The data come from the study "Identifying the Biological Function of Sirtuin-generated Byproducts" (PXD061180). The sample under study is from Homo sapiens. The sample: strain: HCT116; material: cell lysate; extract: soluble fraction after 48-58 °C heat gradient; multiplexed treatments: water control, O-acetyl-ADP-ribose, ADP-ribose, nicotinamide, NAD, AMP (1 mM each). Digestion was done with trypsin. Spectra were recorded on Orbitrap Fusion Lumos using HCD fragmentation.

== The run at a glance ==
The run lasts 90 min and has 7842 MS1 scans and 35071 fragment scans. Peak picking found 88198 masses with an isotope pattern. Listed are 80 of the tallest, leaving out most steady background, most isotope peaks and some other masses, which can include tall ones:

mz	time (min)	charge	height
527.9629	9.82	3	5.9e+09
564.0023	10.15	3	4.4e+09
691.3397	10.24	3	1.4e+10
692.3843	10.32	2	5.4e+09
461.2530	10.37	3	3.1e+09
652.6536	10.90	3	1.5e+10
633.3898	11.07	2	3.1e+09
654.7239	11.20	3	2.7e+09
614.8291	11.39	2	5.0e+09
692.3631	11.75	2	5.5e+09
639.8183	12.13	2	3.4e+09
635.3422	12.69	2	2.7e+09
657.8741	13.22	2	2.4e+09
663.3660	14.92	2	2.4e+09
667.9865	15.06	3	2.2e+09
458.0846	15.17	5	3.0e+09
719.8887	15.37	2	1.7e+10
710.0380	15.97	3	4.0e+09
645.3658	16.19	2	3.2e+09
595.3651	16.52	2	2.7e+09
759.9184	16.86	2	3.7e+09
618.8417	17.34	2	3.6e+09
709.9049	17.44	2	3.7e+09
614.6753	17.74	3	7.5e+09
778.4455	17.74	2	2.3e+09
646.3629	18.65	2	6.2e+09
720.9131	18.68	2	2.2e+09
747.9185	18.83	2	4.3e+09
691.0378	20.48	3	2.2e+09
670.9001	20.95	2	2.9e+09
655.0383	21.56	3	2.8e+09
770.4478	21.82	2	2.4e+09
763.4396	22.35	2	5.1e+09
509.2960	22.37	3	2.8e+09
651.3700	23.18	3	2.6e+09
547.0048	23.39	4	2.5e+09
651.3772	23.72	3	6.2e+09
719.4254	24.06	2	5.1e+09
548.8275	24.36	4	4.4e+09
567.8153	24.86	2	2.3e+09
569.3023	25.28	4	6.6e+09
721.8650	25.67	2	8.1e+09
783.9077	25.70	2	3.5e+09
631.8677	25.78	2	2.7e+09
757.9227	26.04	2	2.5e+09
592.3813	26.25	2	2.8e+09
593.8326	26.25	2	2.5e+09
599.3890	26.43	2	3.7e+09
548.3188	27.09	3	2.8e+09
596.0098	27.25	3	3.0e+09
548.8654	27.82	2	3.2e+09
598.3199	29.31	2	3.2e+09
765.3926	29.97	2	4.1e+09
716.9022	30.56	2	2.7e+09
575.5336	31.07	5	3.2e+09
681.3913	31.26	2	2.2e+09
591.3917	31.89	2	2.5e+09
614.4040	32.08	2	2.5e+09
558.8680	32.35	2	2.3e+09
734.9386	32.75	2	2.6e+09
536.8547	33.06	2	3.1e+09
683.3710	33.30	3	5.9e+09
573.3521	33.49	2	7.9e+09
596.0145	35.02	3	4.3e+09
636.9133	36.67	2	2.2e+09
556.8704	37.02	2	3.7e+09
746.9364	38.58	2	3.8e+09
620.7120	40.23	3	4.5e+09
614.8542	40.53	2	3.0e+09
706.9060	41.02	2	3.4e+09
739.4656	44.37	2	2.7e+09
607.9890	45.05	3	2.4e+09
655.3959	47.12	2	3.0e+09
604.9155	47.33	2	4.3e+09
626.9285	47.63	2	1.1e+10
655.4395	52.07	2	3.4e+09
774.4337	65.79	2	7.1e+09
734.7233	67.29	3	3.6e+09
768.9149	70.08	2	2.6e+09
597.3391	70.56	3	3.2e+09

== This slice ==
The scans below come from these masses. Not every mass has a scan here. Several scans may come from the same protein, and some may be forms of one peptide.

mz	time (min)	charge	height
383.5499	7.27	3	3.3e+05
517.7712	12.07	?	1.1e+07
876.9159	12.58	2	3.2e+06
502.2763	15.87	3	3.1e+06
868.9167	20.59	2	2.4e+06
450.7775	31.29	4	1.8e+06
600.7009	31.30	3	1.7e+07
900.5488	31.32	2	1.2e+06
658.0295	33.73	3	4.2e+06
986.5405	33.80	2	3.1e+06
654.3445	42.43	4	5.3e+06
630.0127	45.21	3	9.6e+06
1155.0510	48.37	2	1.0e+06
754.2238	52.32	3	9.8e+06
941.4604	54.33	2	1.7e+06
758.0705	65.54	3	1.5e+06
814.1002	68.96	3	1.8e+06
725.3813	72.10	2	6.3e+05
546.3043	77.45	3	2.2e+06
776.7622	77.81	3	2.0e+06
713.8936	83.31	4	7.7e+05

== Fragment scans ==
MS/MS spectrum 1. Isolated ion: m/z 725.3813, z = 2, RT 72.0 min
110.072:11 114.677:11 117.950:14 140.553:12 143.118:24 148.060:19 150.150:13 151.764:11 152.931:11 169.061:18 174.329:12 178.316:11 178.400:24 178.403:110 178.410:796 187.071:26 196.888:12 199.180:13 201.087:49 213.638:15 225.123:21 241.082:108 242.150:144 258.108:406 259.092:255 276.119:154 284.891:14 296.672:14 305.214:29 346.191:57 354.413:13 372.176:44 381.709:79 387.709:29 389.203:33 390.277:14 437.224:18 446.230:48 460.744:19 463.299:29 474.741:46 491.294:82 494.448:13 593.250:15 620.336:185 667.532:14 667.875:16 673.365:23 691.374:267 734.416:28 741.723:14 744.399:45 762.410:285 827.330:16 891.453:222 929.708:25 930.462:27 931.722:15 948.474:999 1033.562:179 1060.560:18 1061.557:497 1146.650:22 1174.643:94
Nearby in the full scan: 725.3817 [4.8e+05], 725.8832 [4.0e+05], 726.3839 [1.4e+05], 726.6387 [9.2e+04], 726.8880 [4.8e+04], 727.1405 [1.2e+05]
Ions assigned:
mz,ion
148.060,y1 +E
276.119,y2 +Q
389.203,y3 +L
491.294,b1 +[TMTpro]-W
620.336,b2 +E
691.374,b3 +A
762.410,b4 +A
891.453,b5 +E
948.474,b6 +G
1061.557,b7 +L
1174.643,b8 +L
258.108,y2-H2O
259.092,y2-NH3
372.176,y3-NH3
673.365,b3-H2O
744.399,b4-H2O
930.462,b6-H2O
463.299,a1
734.416,a4
1033.562,a7
1146.650,a8
169.061,EG-H2O internal
187.071,EG internal
201.087,EA internal
242.150,LQ internal
305.214,tag ion
Possible identities:
* [TMTpro]-WEAAEGLLQE [99%]

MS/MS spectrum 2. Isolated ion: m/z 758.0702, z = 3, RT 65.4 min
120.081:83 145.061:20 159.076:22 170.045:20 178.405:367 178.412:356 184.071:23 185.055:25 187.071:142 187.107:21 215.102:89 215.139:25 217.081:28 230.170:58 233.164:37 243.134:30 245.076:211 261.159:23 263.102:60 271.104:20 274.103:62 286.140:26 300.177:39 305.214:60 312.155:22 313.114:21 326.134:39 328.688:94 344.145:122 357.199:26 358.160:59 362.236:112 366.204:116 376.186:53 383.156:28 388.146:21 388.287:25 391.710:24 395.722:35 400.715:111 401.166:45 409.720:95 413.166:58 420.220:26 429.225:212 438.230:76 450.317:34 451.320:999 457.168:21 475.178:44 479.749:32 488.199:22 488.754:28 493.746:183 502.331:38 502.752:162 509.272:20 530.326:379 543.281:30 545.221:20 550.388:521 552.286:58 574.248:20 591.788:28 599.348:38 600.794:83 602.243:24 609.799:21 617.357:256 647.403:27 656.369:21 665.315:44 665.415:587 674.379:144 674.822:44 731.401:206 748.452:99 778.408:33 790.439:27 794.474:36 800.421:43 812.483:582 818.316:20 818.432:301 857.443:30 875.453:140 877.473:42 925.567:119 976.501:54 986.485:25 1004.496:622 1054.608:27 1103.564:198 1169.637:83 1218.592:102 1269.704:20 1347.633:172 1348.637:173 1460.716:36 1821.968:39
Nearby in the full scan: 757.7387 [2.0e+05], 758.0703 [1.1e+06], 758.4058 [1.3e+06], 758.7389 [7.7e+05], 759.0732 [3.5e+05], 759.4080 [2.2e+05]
Ions assigned:
mz,ion
451.320,y1 +K[TMTpro]
550.388,y2 +V
665.415,y3 +D
812.483,y4 +F
925.567,y5 +L
1054.608,y6 +E
1169.637,y7 +D
362.236,b1 +[TMTpro]-G
530.326,b3 +PA
617.357,b4 +S
674.379,b5 +G
731.401,b6 +G
818.432,b7 +S
875.453,b8 +G
1004.496,b9 +E
1103.564,b10 +V
1218.592,b11 +D
1347.633,b12 +E
1460.716,b13 +L
647.403,y3-H2O
794.474,y4-H2O
599.348,b4-H2O
656.369,b5-H2O
800.421,b7-H2O
857.443,b8-H2O
986.485,b9-H2O
502.331,a3
790.439,a7
976.501,a9
145.061,SG internal
159.076,AS internal
187.071,GE internal
187.107,VD-CO internal
215.102,VD internal
215.139,EL-CO internal
217.081,DE-CO internal
233.164,LF-CO internal
243.134,EL internal
245.076,DE internal
261.159,LF internal
263.102,FD internal
274.103,SGE internal
286.140,GEV internal
326.134,EVD-H2O internal
344.145,EVD internal
358.160,DEL internal
376.186,LFD internal
401.166,GEVD internal
120.081,Imm-F
305.214,tag ion
1348.637,b12 isotope
Possible identities:
* [TMTpro]-GPASGGSGEVDELFDVK[TMTpro] [99%]

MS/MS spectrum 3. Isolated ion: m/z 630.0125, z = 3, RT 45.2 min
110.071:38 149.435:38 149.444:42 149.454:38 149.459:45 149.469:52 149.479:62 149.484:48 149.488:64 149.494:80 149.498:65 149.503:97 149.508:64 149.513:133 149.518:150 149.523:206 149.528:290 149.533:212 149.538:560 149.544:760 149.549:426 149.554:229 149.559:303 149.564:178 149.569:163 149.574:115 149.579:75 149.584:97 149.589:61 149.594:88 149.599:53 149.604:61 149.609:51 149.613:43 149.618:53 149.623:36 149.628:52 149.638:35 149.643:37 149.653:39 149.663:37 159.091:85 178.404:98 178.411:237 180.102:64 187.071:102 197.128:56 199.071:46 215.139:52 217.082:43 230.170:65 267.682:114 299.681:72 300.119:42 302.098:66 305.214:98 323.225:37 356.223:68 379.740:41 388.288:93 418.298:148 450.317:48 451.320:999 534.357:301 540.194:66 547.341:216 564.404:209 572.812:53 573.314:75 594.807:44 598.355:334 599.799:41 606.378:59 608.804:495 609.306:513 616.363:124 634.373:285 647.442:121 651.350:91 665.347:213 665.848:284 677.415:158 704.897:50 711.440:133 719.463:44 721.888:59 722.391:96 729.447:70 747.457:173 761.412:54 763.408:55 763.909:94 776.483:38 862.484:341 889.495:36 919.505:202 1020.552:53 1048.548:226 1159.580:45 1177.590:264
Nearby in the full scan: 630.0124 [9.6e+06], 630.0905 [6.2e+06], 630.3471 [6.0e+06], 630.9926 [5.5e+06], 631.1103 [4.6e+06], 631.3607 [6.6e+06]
Ions assigned:
mz,ion
451.320,y1 +K[TMTpro]
598.355,y2 +M[Oxidation]
299.681,y2 2+
711.440,y3 +L
356.223,y3 2+
418.298,b1 +[TMTpro]-L
547.341,b2 +E
634.373,b3 +S
747.457,b4 +L
862.484,b5 +D
919.505,b6 +G
1048.548,b7 +E
1177.590,b8 +E
534.357,y2-CH4SO
267.682,y2-CH4SO 2+
647.442,y3-CH4SO
776.483,y4-CH4SO
616.363,b3-H2O
729.447,b4-H2O
1159.580,b8-H2O
606.378,a3
719.463,a4
1020.552,a7
302.098,DGE internal
305.214,tag ion
Possible identities:
* [TMTpro]-LESLDGEELM[Oxidation]K[TMTpro] [99%]

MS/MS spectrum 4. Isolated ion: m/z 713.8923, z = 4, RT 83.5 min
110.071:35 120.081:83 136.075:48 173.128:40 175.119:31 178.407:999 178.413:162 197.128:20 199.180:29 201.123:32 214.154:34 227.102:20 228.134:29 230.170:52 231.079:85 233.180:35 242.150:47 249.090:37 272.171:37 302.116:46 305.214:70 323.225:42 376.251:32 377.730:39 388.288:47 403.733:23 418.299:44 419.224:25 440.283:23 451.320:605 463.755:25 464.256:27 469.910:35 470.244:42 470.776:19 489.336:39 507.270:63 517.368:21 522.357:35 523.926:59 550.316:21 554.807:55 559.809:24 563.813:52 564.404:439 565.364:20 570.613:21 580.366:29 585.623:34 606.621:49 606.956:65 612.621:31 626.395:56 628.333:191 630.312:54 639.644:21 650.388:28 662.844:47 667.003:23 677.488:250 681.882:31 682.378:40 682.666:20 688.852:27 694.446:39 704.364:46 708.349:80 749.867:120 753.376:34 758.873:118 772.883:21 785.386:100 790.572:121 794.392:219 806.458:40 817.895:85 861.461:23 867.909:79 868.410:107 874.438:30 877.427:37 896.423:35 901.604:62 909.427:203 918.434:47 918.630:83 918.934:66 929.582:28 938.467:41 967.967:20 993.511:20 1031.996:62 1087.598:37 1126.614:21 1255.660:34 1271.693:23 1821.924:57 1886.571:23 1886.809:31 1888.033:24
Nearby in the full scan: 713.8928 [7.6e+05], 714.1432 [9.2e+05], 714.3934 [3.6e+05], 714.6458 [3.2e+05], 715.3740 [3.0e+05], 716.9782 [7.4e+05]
Ions assigned:
mz,ion
451.320,y1 +K[TMTpro]
564.404,y2 +L
677.488,y3 +L
790.572,y4 +I
918.630,y5 +Q
376.251,b1 +[TMTpro]-A
489.336,b2 +L
626.395,b3 +H
377.730,b4 2+ +Q
463.755,b6 2+ +GD
507.270,b7 2+ +S
1126.614,b8 +L
563.813,b8 2+
1255.660,b9 +E
628.333,b9 2+
708.349,b10 2+ +C[Carbamidomethyl]
758.873,b11 2+ +T
794.392,b12 2+ +A
867.909,b13 2+ +M[Oxidation]
918.434,b14 2+ +T
967.967,b15 2+ +V
1031.996,b16 2+ +Q
901.604,y5-NH3
554.807,b8-H2O 2+
749.867,b11-H2O 2+
785.386,b12-H2O 2+
909.427,b14-H2O 2+
173.128,SL-CO internal
201.123,SL internal
214.154,QI-CO internal
228.134,VQ internal
231.079,M[Oxidation]T-H2O internal
242.150,QI internal
249.090,M[Oxidation]T internal
110.071,Imm-H
305.214,tag ion
464.256,b6 2+ isotope
868.410,b13 2+ isotope
918.934,b14 2+ isotope
Possible identities:
* [TMTpro]-ALHQGDSLEC[Carbamidomethyl]TAM[Oxidation]TVQILLK[TMTpro] [99%]

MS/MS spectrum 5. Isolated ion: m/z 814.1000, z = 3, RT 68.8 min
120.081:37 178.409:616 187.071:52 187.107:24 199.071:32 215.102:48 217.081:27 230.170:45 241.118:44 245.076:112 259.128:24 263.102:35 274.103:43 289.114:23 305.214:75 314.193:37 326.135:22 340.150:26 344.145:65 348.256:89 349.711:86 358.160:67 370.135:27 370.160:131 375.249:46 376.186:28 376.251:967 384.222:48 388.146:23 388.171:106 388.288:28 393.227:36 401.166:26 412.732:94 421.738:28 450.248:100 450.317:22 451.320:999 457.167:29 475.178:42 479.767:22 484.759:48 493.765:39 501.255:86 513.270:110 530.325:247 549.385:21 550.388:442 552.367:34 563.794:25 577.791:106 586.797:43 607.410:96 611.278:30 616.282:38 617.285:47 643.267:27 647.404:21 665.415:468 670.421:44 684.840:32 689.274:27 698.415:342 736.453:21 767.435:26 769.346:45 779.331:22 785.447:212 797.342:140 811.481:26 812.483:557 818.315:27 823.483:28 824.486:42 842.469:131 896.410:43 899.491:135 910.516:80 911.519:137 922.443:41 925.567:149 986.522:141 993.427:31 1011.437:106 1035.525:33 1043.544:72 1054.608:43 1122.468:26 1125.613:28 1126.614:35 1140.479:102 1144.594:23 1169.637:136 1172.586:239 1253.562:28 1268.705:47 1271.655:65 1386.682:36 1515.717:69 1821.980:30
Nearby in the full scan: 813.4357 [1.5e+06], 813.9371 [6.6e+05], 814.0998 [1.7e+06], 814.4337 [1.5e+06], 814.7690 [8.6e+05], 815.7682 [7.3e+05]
Compared with scan 2, the neutral mass is about 168.09 Da heavier. The peaks in common include scan 2's y1, y2, y3, y4, y5, y6 and y7. Shifted by that mass: scan 2's b1 to 530.325 (b3 here), b3 to 698.415 (b5 here), b4 to 785.447 (b6 here), b5 to 842.469 (b7 here), b6 to 899.491 (b8 here).
Ions assigned:
mz,ion
451.320,y1 +K[TMTpro]
550.388,y2 +V
665.415,y3 +D
812.483,y4 +F
925.567,y5 +L
1054.608,y6 +E
1169.637,y7 +D
1268.705,y8 +V
376.251,b1 +[TMTpro]-A
530.325,b3 +PG
698.415,b5 +PA
785.447,b6 +S
842.469,b7 +G
899.491,b8 +G
986.522,b9 +S
1043.544,b10 +G
1172.586,b11 +E
1271.655,b12 +V
1386.682,b13 +D
1515.717,b14 +E
647.404,y3-H2O
767.435,b6-H2O
348.256,a1
670.421,a5
1144.594,a11
187.071,GE internal
187.107,VD-CO internal
215.102,VD internal
217.081,DE-CO internal
245.076,DE internal
263.102,FD internal
274.103,SGE internal
289.114,SGGS internal
326.135,EVD-H2O internal
340.150,DEL-H2O internal
344.145,EVD internal
358.160,DEL internal
376.186,LFD internal
401.166,GEVD internal
120.081,Imm-F
305.214,tag ion
Possible identities:
* [TMTpro]-APGPASGGSGEVDELFDVK[TMTpro] [99%]

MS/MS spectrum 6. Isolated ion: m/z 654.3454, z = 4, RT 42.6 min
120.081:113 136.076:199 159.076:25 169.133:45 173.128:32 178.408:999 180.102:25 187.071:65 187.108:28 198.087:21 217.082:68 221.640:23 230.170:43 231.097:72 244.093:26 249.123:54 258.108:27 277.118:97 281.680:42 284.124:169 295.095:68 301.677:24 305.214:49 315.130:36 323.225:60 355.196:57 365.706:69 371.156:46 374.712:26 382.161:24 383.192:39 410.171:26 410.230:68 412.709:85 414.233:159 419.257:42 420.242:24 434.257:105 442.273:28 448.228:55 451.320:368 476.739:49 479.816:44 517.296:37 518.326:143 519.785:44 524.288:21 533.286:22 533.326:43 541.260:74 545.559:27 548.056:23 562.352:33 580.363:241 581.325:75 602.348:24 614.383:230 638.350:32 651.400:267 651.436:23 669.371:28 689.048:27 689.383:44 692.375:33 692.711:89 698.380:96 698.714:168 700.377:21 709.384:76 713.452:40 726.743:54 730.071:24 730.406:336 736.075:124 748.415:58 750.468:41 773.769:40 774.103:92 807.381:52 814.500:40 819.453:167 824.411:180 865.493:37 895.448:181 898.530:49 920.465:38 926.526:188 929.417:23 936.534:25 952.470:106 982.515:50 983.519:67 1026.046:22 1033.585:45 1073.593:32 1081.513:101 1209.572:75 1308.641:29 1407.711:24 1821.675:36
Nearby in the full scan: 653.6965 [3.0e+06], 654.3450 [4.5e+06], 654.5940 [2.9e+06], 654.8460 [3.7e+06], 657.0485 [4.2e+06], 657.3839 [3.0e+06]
Ions assigned:
mz,ion
451.320,y1 +K[TMTpro]
580.363,y2 +E
651.400,y3 +A
750.468,y4 +V
865.493,y5 +D
936.534,y6 +A
1033.585,y7 +P
517.296,y7 2+
434.257,b1 +[TMTpro]-E
581.325,b2 +F
709.384,b3 +Q
824.411,b4 +D
895.448,b5 +A
952.470,b6 +G
1081.513,b7 +E
1209.572,b8 +Q
1308.641,b9 +V
1407.711,b10 +V
562.352,y2-H2O
281.680,y2-H2O 2+
807.381,b4-NH3
244.093,DAG internal
258.108,AGE internal
284.124,PAD internal
315.130,QDA internal
371.156,SPAD internal
383.192,PADV internal
414.233,QVVS internal
120.081,Imm-F
305.214,tag ion
Possible identities:
* [TMTpro]-EFQDAGEQVVSSPADVAEK[TMTpro] [99%]
Likely co-fragmented peptide: [TMTpro]-DISQAYYTVYK[TMTpro], charge 3, m/z 653.70; its peaks: b2 533.326, y2 614.383, y3 713.452, b4 748.415, y4 814.500, b5 819.453, b6 982.515

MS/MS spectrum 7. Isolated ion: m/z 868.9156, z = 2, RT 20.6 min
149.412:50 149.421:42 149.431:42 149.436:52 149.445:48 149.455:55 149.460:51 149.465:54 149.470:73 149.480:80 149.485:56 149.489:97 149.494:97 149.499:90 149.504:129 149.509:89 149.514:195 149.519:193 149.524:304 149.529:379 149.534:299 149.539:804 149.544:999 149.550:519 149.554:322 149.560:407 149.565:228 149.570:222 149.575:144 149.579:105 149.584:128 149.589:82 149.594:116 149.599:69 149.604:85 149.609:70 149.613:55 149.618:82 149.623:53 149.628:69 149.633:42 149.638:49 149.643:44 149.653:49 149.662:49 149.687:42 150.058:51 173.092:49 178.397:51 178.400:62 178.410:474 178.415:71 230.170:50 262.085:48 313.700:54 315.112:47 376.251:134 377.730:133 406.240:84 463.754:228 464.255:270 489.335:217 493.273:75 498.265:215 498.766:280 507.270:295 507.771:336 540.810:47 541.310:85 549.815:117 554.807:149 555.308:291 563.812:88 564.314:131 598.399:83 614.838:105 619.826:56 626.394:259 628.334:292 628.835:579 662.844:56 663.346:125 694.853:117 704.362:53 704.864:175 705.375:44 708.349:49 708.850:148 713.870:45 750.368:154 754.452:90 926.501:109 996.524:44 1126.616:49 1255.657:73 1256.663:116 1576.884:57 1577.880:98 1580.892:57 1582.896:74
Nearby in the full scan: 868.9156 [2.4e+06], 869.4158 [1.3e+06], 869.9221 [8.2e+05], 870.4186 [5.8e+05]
Compared with scan 4, the neutral mass is about 1115.72 Da lighter. The peaks in common include that scan's b3, b6 2+, b7 2+, b8, b8 2+, b9, b9 2+ and b10 2+.
Ions assigned:
mz,ion
150.058,y1 +M
376.251,b1 +[TMTpro]-A
489.335,b2 +L
626.394,b3 +H
754.452,b4 +Q
926.501,b6 +GD
463.754,b6 2+
507.270,b7 2+ +S
1126.616,b8 +L
563.812,b8 2+
1255.657,b9 +E
628.334,b9 2+
708.349,b10 2+ +C[Carbamidomethyl]
498.265,b7-H2O 2+
554.807,b8-H2O 2+
619.826,b9-NH3 2+
598.399,a3
507.771,b7 2+ isotope
Possible identities:
* [TMTpro]-ALHQGDSLEC[Carbamidomethyl]TAM [99%]

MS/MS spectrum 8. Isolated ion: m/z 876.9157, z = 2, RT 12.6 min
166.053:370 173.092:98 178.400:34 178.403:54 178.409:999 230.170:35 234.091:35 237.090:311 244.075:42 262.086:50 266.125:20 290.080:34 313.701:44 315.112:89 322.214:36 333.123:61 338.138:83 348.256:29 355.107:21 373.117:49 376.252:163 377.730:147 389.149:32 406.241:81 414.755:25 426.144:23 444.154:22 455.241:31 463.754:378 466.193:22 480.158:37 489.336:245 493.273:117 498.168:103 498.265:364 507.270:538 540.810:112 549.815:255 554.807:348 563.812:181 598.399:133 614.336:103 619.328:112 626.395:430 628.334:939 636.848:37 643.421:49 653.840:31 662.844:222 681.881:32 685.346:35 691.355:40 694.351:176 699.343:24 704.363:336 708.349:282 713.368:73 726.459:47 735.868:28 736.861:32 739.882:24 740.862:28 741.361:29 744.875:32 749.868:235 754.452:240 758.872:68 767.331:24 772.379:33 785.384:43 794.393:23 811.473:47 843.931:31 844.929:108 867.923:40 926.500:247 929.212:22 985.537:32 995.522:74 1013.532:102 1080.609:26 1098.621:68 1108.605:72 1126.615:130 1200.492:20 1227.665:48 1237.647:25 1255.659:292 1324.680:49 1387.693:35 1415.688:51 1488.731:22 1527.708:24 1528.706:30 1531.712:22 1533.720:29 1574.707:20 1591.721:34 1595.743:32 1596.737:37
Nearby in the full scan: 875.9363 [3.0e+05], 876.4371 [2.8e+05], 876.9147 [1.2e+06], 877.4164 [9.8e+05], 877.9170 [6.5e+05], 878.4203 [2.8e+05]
Against scan 7, this peptide measures about 16.00 Da heavier. Recurring here: that scan's b6, b6 2+, b7 2+, b8, b8 2+, b9, b9 2+ and b10 2+. Shifted by that mass: scan 7's y1 to 166.053.
Ions assigned:
mz,ion
166.053,y1 +M[Oxidation]
237.090,y2 +A
338.138,y3 +T
498.168,y4 +C[Carbamidomethyl]
376.252,b1 +[TMTpro]-A
489.336,b2 +L
626.395,b3 +H
754.452,b4 +Q
811.473,b5 +G
926.500,b6 +D
463.754,b6 2+
1013.532,b7 +S
507.270,b7 2+
1126.615,b8 +L
563.812,b8 2+
1255.659,b9 +E
628.334,b9 2+
1415.688,b10 +C[Carbamidomethyl]
708.349,b10 2+
758.872,b11 2+ +T
794.393,b12 2+ +A
173.092,y2-CH4SO
480.158,y4-H2O
1200.492,y11-CH4SO
455.241,b6-NH3 2+
995.522,b7-H2O
498.265,b7-H2O 2+
1108.605,b8-H2O
554.807,b8-H2O 2+
1237.647,b9-H2O
619.328,b9-H2O 2+
699.343,b10-H2O 2+
749.868,b11-H2O 2+
785.384,b12-H2O 2+
348.256,a1
598.399,a3
726.459,a4
985.537,a7
1098.621,a8
1227.665,a9
1387.693,a10
234.091,C[Carbamidomethyl]T-CO internal
244.075,C[Carbamidomethyl]T-H2O internal
262.086,C[Carbamidomethyl]T internal
266.125,HQ internal
290.080,EC[Carbamidomethyl] internal
315.112,C[Carbamidomethyl]TA-H2O internal
333.123,C[Carbamidomethyl]TA internal
Possible identities:
* [TMTpro]-ALHQGDSLEC[Carbamidomethyl]TAM[Oxidation] [99%]

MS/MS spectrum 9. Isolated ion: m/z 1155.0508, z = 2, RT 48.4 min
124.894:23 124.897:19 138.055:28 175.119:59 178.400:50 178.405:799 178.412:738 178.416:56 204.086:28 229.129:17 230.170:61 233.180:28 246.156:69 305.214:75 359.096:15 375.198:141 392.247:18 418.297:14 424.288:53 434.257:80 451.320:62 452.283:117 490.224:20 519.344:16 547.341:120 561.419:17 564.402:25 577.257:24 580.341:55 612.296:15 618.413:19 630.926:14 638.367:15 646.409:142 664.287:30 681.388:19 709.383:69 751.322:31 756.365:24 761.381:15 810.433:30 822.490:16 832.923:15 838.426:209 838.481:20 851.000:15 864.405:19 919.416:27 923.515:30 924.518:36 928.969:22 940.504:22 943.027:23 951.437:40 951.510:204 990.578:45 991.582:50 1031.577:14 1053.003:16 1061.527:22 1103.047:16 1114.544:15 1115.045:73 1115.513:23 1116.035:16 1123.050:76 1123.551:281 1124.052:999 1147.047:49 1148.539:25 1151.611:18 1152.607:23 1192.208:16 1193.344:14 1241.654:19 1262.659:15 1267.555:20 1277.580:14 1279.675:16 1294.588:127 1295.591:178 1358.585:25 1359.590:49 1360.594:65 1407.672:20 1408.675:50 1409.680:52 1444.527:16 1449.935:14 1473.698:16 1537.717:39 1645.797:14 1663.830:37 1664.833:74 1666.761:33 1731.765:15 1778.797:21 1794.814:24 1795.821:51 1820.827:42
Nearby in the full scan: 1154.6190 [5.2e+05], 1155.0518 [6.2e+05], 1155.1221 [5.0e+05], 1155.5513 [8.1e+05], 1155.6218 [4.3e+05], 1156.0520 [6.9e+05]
Ions assigned:
mz,ion
175.119,y1 +R
246.156,y2 +A
375.198,y3 +E
490.224,y4 +D
577.257,y5 +S
664.287,y6 +S
751.322,y7 +S
864.405,y8 +L
951.437,y9 +S
1358.585,y12 +PM[Oxidation]Y
452.283,b1 +[TMTpro]-F
580.341,b2 +Q
709.383,b3 +E
838.426,b4 +E
951.510,b5 +L
1645.797,b11
229.129,y2-NH3
1294.588,y12-CH4SO
1407.672,y13-CH4SO
424.288,a1
681.388,a3
810.433,a4
923.515,a5
1123.050,p-CH4SO 2+
305.214,tag ion
1295.591,y12-CH4SO isotope
Possible identities:
* [TMTpro]-FQEELPM[Oxidation]YSLSSSDEAR [99%]

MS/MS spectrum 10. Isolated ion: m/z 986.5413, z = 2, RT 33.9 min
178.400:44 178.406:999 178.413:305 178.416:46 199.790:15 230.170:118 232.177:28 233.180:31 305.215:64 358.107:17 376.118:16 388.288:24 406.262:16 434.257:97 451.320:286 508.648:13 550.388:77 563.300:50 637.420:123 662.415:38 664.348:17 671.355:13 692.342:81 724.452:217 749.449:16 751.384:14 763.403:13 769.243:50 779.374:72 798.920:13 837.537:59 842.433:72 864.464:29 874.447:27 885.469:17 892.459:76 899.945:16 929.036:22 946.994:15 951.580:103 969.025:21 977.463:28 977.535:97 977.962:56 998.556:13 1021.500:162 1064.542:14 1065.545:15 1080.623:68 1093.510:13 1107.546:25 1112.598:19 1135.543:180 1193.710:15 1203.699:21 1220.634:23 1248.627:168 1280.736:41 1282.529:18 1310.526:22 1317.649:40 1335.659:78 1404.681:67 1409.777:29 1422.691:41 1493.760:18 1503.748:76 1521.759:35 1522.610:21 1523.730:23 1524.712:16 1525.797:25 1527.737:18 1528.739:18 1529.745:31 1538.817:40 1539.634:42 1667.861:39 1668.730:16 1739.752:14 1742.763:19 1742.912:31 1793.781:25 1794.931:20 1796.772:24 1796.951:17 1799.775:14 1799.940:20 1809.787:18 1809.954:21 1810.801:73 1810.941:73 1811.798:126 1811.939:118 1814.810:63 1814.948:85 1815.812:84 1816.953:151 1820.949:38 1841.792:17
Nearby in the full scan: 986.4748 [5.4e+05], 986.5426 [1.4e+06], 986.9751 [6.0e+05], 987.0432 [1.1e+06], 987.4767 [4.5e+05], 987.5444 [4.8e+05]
Ions assigned:
mz,ion
451.320,y1 +K[TMTpro]
550.388,y2 +V
637.420,y3 +S
724.452,y4 +S
837.537,y5 +I
951.580,y6 +N
1080.623,y7 +E
1193.710,y8 +L
1280.736,y9 +S
1409.777,y10 +E
1538.817,y11 +E
434.257,b1 +[TMTpro]-E
563.300,b2 +E
692.342,b3 +E
779.374,b4 +S
892.459,b5 +L
1021.500,b6 +E
1135.543,b7 +N
1248.627,b8 +I
1335.659,b9 +S
1422.691,b10 +S
1521.759,b11 +V
874.447,b5-H2O
1317.649,b9-H2O
1404.681,b10-H2O
1503.748,b11-H2O
406.262,a1
664.348,a3
751.384,a4
864.464,a5
1107.546,a7
1220.634,a8
1493.760,a11
977.535,p-H2O 2+
305.215,tag ion
Possible identities:
* [TMTpro]-EEESLENISSVK[TMTpro] [99%]

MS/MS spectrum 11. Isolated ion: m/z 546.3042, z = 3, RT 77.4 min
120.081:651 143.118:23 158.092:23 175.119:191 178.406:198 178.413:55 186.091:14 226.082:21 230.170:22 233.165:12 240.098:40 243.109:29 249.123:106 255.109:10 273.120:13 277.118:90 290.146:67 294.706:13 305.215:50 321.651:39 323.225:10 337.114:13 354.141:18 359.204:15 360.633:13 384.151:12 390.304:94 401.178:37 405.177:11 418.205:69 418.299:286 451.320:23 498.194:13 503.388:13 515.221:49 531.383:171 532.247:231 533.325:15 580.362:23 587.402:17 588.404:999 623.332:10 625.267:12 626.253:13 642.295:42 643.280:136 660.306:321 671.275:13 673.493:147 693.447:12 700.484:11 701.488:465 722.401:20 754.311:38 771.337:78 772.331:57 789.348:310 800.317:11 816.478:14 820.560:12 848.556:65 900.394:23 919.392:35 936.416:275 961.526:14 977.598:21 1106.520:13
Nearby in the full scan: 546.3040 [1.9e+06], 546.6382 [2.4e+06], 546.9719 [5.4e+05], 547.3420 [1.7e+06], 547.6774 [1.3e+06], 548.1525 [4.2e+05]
Ions assigned:
mz,ion
175.119,y1 +R
290.146,y2 +D
418.205,y3 +Q
532.247,y4 +N
660.306,y5 +Q
789.348,y6 +E
936.416,y7 +F
1106.520,y9 +GI
418.299,b1 +[TMTpro]-L
531.383,b2 +L
588.404,b3 +G
701.488,b4 +I
848.556,b5 +F
977.598,b6 +E
158.092,y1-NH3
273.120,y2-NH3
401.178,y3-NH3
515.221,y4-NH3
642.295,y5-H2O
643.280,y5-NH3
321.651,y5-H2O 2+
771.337,y6-H2O
919.392,y7-NH3
390.304,a1
503.388,a2
673.493,a4
820.560,a5
243.109,QN internal
249.123,FE-CO internal
277.118,FE internal
405.177,FEQ internal
120.081,Imm-F
305.215,tag ion
Possible identities:
* [TMTpro]-LLGIFEQNQDR [99%]

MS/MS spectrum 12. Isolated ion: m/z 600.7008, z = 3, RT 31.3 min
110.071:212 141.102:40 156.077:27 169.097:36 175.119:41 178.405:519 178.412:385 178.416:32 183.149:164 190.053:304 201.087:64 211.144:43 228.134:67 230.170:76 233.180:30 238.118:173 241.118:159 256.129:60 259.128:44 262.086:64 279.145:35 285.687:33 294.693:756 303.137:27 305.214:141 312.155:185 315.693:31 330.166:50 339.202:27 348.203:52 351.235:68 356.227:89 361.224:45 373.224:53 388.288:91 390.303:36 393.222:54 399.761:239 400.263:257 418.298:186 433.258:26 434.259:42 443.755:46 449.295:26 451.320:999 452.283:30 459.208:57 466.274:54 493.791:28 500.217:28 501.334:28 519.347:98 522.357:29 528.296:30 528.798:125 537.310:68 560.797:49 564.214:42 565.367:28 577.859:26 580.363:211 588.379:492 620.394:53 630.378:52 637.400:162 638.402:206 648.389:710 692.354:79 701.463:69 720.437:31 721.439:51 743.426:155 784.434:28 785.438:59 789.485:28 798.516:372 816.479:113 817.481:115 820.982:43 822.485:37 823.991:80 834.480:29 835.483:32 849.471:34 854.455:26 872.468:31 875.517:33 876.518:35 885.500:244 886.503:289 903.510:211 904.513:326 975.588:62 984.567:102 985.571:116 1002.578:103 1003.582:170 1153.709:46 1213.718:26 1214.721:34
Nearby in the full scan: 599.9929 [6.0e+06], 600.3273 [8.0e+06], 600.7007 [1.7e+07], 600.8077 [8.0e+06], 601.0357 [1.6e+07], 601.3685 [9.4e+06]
Ions assigned:
mz,ion
451.320,y1 +K[TMTpro]
588.379,y2 +H
294.693,y2 2+
701.463,y3 +I
351.235,y3 2+
798.516,y4 +P
399.761,y4 2+
449.295,y5 2+ +V
418.298,b1 +[TMTpro]-L
519.347,b2 +T
648.389,b3 +E
816.479,b5 +PA
903.510,b6 +S
1002.578,b7 +V
501.334,b2-H2O
630.378,b3-H2O
885.500,b6-H2O
984.567,b7-H2O
390.303,a1
620.394,a3
875.517,a6
141.102,PA-CO internal
169.097,PA internal
183.149,PI-CO internal
211.144,PI internal
238.118,PAS-H2O internal
256.129,PAS internal
348.203,PIH internal
110.071,Imm-H
305.214,tag ion
817.481,b5 isotope
876.518,a6 isotope
985.571,b7-H2O isotope
Possible identities:
* [TMTpro]-LTEPASVPIHK[TMTpro] [99%]

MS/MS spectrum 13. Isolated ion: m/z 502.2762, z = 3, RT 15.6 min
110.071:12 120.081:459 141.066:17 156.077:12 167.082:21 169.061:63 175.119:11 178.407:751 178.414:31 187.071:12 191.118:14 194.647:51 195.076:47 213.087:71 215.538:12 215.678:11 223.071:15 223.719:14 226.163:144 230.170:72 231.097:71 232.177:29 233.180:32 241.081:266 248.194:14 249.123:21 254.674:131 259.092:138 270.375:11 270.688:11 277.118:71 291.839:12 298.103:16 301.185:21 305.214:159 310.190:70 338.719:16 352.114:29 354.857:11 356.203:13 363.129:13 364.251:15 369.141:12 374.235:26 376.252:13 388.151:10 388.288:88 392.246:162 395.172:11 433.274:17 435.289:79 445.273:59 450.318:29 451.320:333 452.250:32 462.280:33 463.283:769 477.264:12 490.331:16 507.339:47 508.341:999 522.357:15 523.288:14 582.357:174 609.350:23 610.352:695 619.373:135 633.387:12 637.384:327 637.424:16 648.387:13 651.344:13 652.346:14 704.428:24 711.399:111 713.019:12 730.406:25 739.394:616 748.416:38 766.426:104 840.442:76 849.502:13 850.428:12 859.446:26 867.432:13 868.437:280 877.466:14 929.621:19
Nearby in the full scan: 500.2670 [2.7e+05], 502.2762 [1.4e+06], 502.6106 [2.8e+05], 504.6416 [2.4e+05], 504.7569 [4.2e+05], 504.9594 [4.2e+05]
Ions assigned:
mz,ion
451.320,y1 +K[TMTpro]
226.163,y1 2+
508.341,y2 +G
254.674,y2 2+
637.384,y3 +E
766.426,y4 +E
392.246,b1 +[TMTpro]-S
463.283,b2 +A
610.352,b3 +F
739.394,b4 +E
868.437,b5 +E
490.331,y2-H2O
619.373,y3-H2O
310.190,y3-H2O 2+
748.416,y4-H2O
877.466,y5-H2O
445.273,b2-H2O
850.428,b5-H2O
364.251,a1
435.289,a2
582.357,a3
711.399,a4
840.442,a5
169.061,EG-H2O internal
187.071,EG internal
231.097,EE-CO internal
241.081,EE-H2O internal
249.123,FE-CO internal
259.092,EE internal
277.118,FE internal
120.081,Imm-F
305.214,tag ion
Possible identities:
* [TMTpro]-SAFEEEGK[TMTpro] [99%]

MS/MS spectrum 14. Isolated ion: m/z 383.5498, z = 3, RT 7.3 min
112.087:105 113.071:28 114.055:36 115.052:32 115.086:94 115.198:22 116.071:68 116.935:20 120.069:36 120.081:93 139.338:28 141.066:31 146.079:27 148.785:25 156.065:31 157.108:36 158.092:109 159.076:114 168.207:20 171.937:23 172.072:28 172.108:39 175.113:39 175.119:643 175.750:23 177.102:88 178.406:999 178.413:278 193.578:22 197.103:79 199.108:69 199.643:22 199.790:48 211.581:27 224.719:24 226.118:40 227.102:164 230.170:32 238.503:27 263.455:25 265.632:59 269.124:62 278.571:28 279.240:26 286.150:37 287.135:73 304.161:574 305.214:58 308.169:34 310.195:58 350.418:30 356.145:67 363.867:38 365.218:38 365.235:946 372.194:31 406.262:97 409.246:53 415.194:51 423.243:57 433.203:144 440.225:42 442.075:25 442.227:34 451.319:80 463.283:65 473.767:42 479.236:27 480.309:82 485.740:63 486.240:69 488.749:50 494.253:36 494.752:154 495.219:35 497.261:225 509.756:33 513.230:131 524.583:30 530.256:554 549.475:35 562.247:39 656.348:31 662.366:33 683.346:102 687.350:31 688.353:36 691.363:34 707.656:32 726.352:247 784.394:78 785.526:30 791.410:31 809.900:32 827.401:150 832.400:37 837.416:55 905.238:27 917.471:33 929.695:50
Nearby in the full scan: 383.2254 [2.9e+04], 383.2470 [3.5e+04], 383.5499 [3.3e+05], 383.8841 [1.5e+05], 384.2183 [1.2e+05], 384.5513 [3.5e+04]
Ions assigned:
mz,ion
175.119,y1 +R
304.161,y2 +E
433.203,y3 +E
530.256,y4 +P
265.632,y4 2+
372.194,y6 2+ +GR
406.262,b1 +[TMTpro]-T
463.283,b2 +G
310.195,b3 2+ +R
423.243,b5 2+ +PE
157.108,y1-H2O
158.092,y1-NH3
286.150,y2-H2O
287.135,y2-NH3
415.194,y3-H2O
513.230,y4-NH3
726.352,y6-NH3
356.145,PEE internal
440.225,GRPE internal
112.087,Imm-R-NH3
305.214,tag ion
Possible identities:
* [TMTpro]-TGRPEER [99%]

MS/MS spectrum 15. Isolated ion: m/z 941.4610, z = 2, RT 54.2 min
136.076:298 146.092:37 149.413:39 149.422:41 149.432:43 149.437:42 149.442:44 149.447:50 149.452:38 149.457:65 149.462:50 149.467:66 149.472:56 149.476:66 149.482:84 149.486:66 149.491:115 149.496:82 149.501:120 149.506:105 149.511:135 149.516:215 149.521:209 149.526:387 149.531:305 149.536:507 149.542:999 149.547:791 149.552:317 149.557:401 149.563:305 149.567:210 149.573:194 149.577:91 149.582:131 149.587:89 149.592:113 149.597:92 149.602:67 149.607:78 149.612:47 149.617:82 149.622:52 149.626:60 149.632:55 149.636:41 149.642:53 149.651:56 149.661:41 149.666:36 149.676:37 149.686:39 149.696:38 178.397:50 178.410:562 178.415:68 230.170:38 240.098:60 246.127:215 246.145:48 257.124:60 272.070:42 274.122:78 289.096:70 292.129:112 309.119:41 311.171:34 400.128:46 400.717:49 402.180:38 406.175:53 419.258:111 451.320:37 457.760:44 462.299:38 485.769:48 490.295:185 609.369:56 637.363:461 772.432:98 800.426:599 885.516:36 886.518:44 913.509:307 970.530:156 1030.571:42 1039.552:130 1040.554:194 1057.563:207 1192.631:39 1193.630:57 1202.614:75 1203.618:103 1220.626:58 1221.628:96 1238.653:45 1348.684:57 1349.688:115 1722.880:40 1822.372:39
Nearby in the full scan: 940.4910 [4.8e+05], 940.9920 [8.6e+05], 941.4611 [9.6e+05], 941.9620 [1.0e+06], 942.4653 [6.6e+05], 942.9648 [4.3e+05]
Ions assigned:
mz,ion
246.145,y2 +IN
406.175,y3 +C[Carbamidomethyl]
419.258,b1 +[TMTpro]-N
490.295,b2 +A
637.363,b3 +F
800.426,b4 +Y
913.509,b5 +I
970.530,b6 +G
1057.563,b7 +S
1220.626,b8 +Y
1348.684,b9 +Q
1039.552,b7-H2O
1202.614,b8-H2O
462.299,a2
609.369,a3
772.432,a4
885.516,a5
1192.631,a8
402.180,QC[Carbamidomethyl]I internal
136.076,Imm-Y
1193.630,a8 isotope
1203.618,b8-H2O isotope
Possible identities:
* [TMTpro]-NAFYIGSYQQC[Carbamidomethyl]IN [99%]

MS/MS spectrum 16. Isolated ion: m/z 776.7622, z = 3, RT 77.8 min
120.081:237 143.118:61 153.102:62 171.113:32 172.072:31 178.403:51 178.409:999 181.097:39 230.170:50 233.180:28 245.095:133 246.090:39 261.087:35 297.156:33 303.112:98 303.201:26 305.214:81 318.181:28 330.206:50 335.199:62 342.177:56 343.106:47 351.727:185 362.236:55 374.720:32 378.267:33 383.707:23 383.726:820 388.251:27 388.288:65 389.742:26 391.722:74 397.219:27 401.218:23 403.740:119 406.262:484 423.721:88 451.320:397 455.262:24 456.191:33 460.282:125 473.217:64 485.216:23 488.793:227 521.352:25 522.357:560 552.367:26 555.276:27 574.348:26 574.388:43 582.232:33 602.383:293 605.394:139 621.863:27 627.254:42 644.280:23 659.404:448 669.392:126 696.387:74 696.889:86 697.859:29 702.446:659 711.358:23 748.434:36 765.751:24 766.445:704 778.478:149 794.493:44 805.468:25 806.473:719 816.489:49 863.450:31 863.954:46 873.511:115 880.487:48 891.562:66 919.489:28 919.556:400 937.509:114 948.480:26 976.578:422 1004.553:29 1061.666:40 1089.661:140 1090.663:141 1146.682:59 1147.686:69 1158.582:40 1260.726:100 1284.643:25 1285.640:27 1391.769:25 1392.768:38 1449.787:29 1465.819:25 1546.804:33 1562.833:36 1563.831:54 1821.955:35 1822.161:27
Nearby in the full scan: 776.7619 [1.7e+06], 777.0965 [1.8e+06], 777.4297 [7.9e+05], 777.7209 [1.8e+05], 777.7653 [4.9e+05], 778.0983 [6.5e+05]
Ions assigned:
mz,ion
451.320,y1 +K[TMTpro]
522.357,y2 +A
669.392,y3 +M[Oxidation]
335.199,y3 2+
766.445,y4 +P
383.726,y4 2+
880.487,y5 +N
937.509,y6 +G
863.954,y14 2+
406.262,b1 +[TMTpro]-T
602.383,b3 +PV
659.404,b4 +G
806.473,b5 +F
919.556,b6 +I
976.578,b7 +G
1089.661,b8 +L
1146.682,b9 +G
1260.726,b10 +N
1391.769,b11 +M
1562.833,b13 +GN
605.394,y3-CH4SO
303.201,y3-CH4SO 2+
702.446,y4-CH4SO
748.434,y4-H2O
351.727,y4-CH4SO 2+
816.489,y5-CH4SO
873.511,y6-CH4SO
1004.553,y7-CH4SO
378.267,a1
574.388,a3
778.478,a5
891.562,a6
1061.666,a8
143.118,IG-CO internal
171.113,IG internal
172.072,GN internal
245.095,PM[Oxidation] internal
246.090,NM internal
303.112,GNM internal
318.181,GFI internal
342.177,GLGN internal
401.218,PVGF internal
120.081,Imm-F
305.214,tag ion
1090.663,b8 isotope
1147.686,b9 isotope
1392.768,b11 isotope
1563.831,b13 isotope
Possible identities:
* [TMTpro]-TPVGFIGLGNMGNPM[Oxidation]AK[TMTpro] [99%]

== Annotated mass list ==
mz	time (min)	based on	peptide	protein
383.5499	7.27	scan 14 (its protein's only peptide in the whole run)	[TMTpro]-TGRPEER	DVL2 (rests on one peptide)
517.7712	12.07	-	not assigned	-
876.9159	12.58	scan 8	[TMTpro]-ALHQGDSLEC[Carbamidomethyl]TAM[Oxidation]	COPE
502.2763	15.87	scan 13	[TMTpro]-SAFEEEGK[TMTpro]	RAB3GAP1
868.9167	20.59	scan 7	[TMTpro]-ALHQGDSLEC[Carbamidomethyl]TAM	COPE
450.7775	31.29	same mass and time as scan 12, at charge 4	[TMTpro]-LTEPASVPIHK[TMTpro]	RAB3GAP1
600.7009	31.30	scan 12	[TMTpro]-LTEPASVPIHK[TMTpro]	RAB3GAP1
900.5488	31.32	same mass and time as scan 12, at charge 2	[TMTpro]-LTEPASVPIHK[TMTpro]	RAB3GAP1
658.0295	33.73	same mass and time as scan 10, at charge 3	[TMTpro]-EEESLENISSVK[TMTpro]	RAB3GAP1
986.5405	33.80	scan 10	[TMTpro]-EEESLENISSVK[TMTpro]	RAB3GAP1
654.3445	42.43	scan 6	[TMTpro]-EFQDAGEQVVSSPADVAEK[TMTpro]	HIBADH
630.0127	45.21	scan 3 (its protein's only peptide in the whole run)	[TMTpro]-LESLDGEELM[Oxidation]K[TMTpro]	ARMH3 (rests on one peptide)
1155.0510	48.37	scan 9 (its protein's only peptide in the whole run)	[TMTpro]-FQEELPM[Oxidation]YSLSSSDEAR	UEVLD (rests on one peptide)
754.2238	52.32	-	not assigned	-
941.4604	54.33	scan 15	[TMTpro]-NAFYIGSYQQC[Carbamidomethyl]IN	COPE
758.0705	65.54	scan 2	[TMTpro]-GPASGGSGEVDELFDVK[TMTpro]	COPE
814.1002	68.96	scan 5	[TMTpro]-APGPASGGSGEVDELFDVK[TMTpro]	COPE
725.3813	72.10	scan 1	[TMTpro]-WEAAEGLLQE	COPE
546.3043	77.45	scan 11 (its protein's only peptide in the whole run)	[TMTpro]-LLGIFEQNQDR	NUDT4B (or a close relative) (rests on one peptide)
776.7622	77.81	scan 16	[TMTpro]-TPVGFIGLGNMGNPM[Oxidation]AK[TMTpro]	HIBADH
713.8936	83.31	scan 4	[TMTpro]-ALHQGDSLEC[Carbamidomethyl]TAM[Oxidation]TVQILLK[TMTpro]	COPE

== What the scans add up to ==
- Scans 1, 2, 4, 5, 7, 8 and 15: 6 peptides of Coatomer subunit epsilon (COPE, O14579). These scans cover residues 5-36, 139-158 and 232-241 of its 308 residues.
- Scans 6 and 16: 2 peptides of 3-hydroxyisobutyrate dehydrogenase, mitochondrial (HIBADH, P31937). These scans cover residues 40-56 and 77-95 of its 336 residues.
- Scans 10, 12 and 13: 3 peptides of Rab3 GTPase-activating protein catalytic subunit (RAB3GAP1, Q15042). These scans cover residues 348-355, 367-377 and 794-805 of its 981 residues.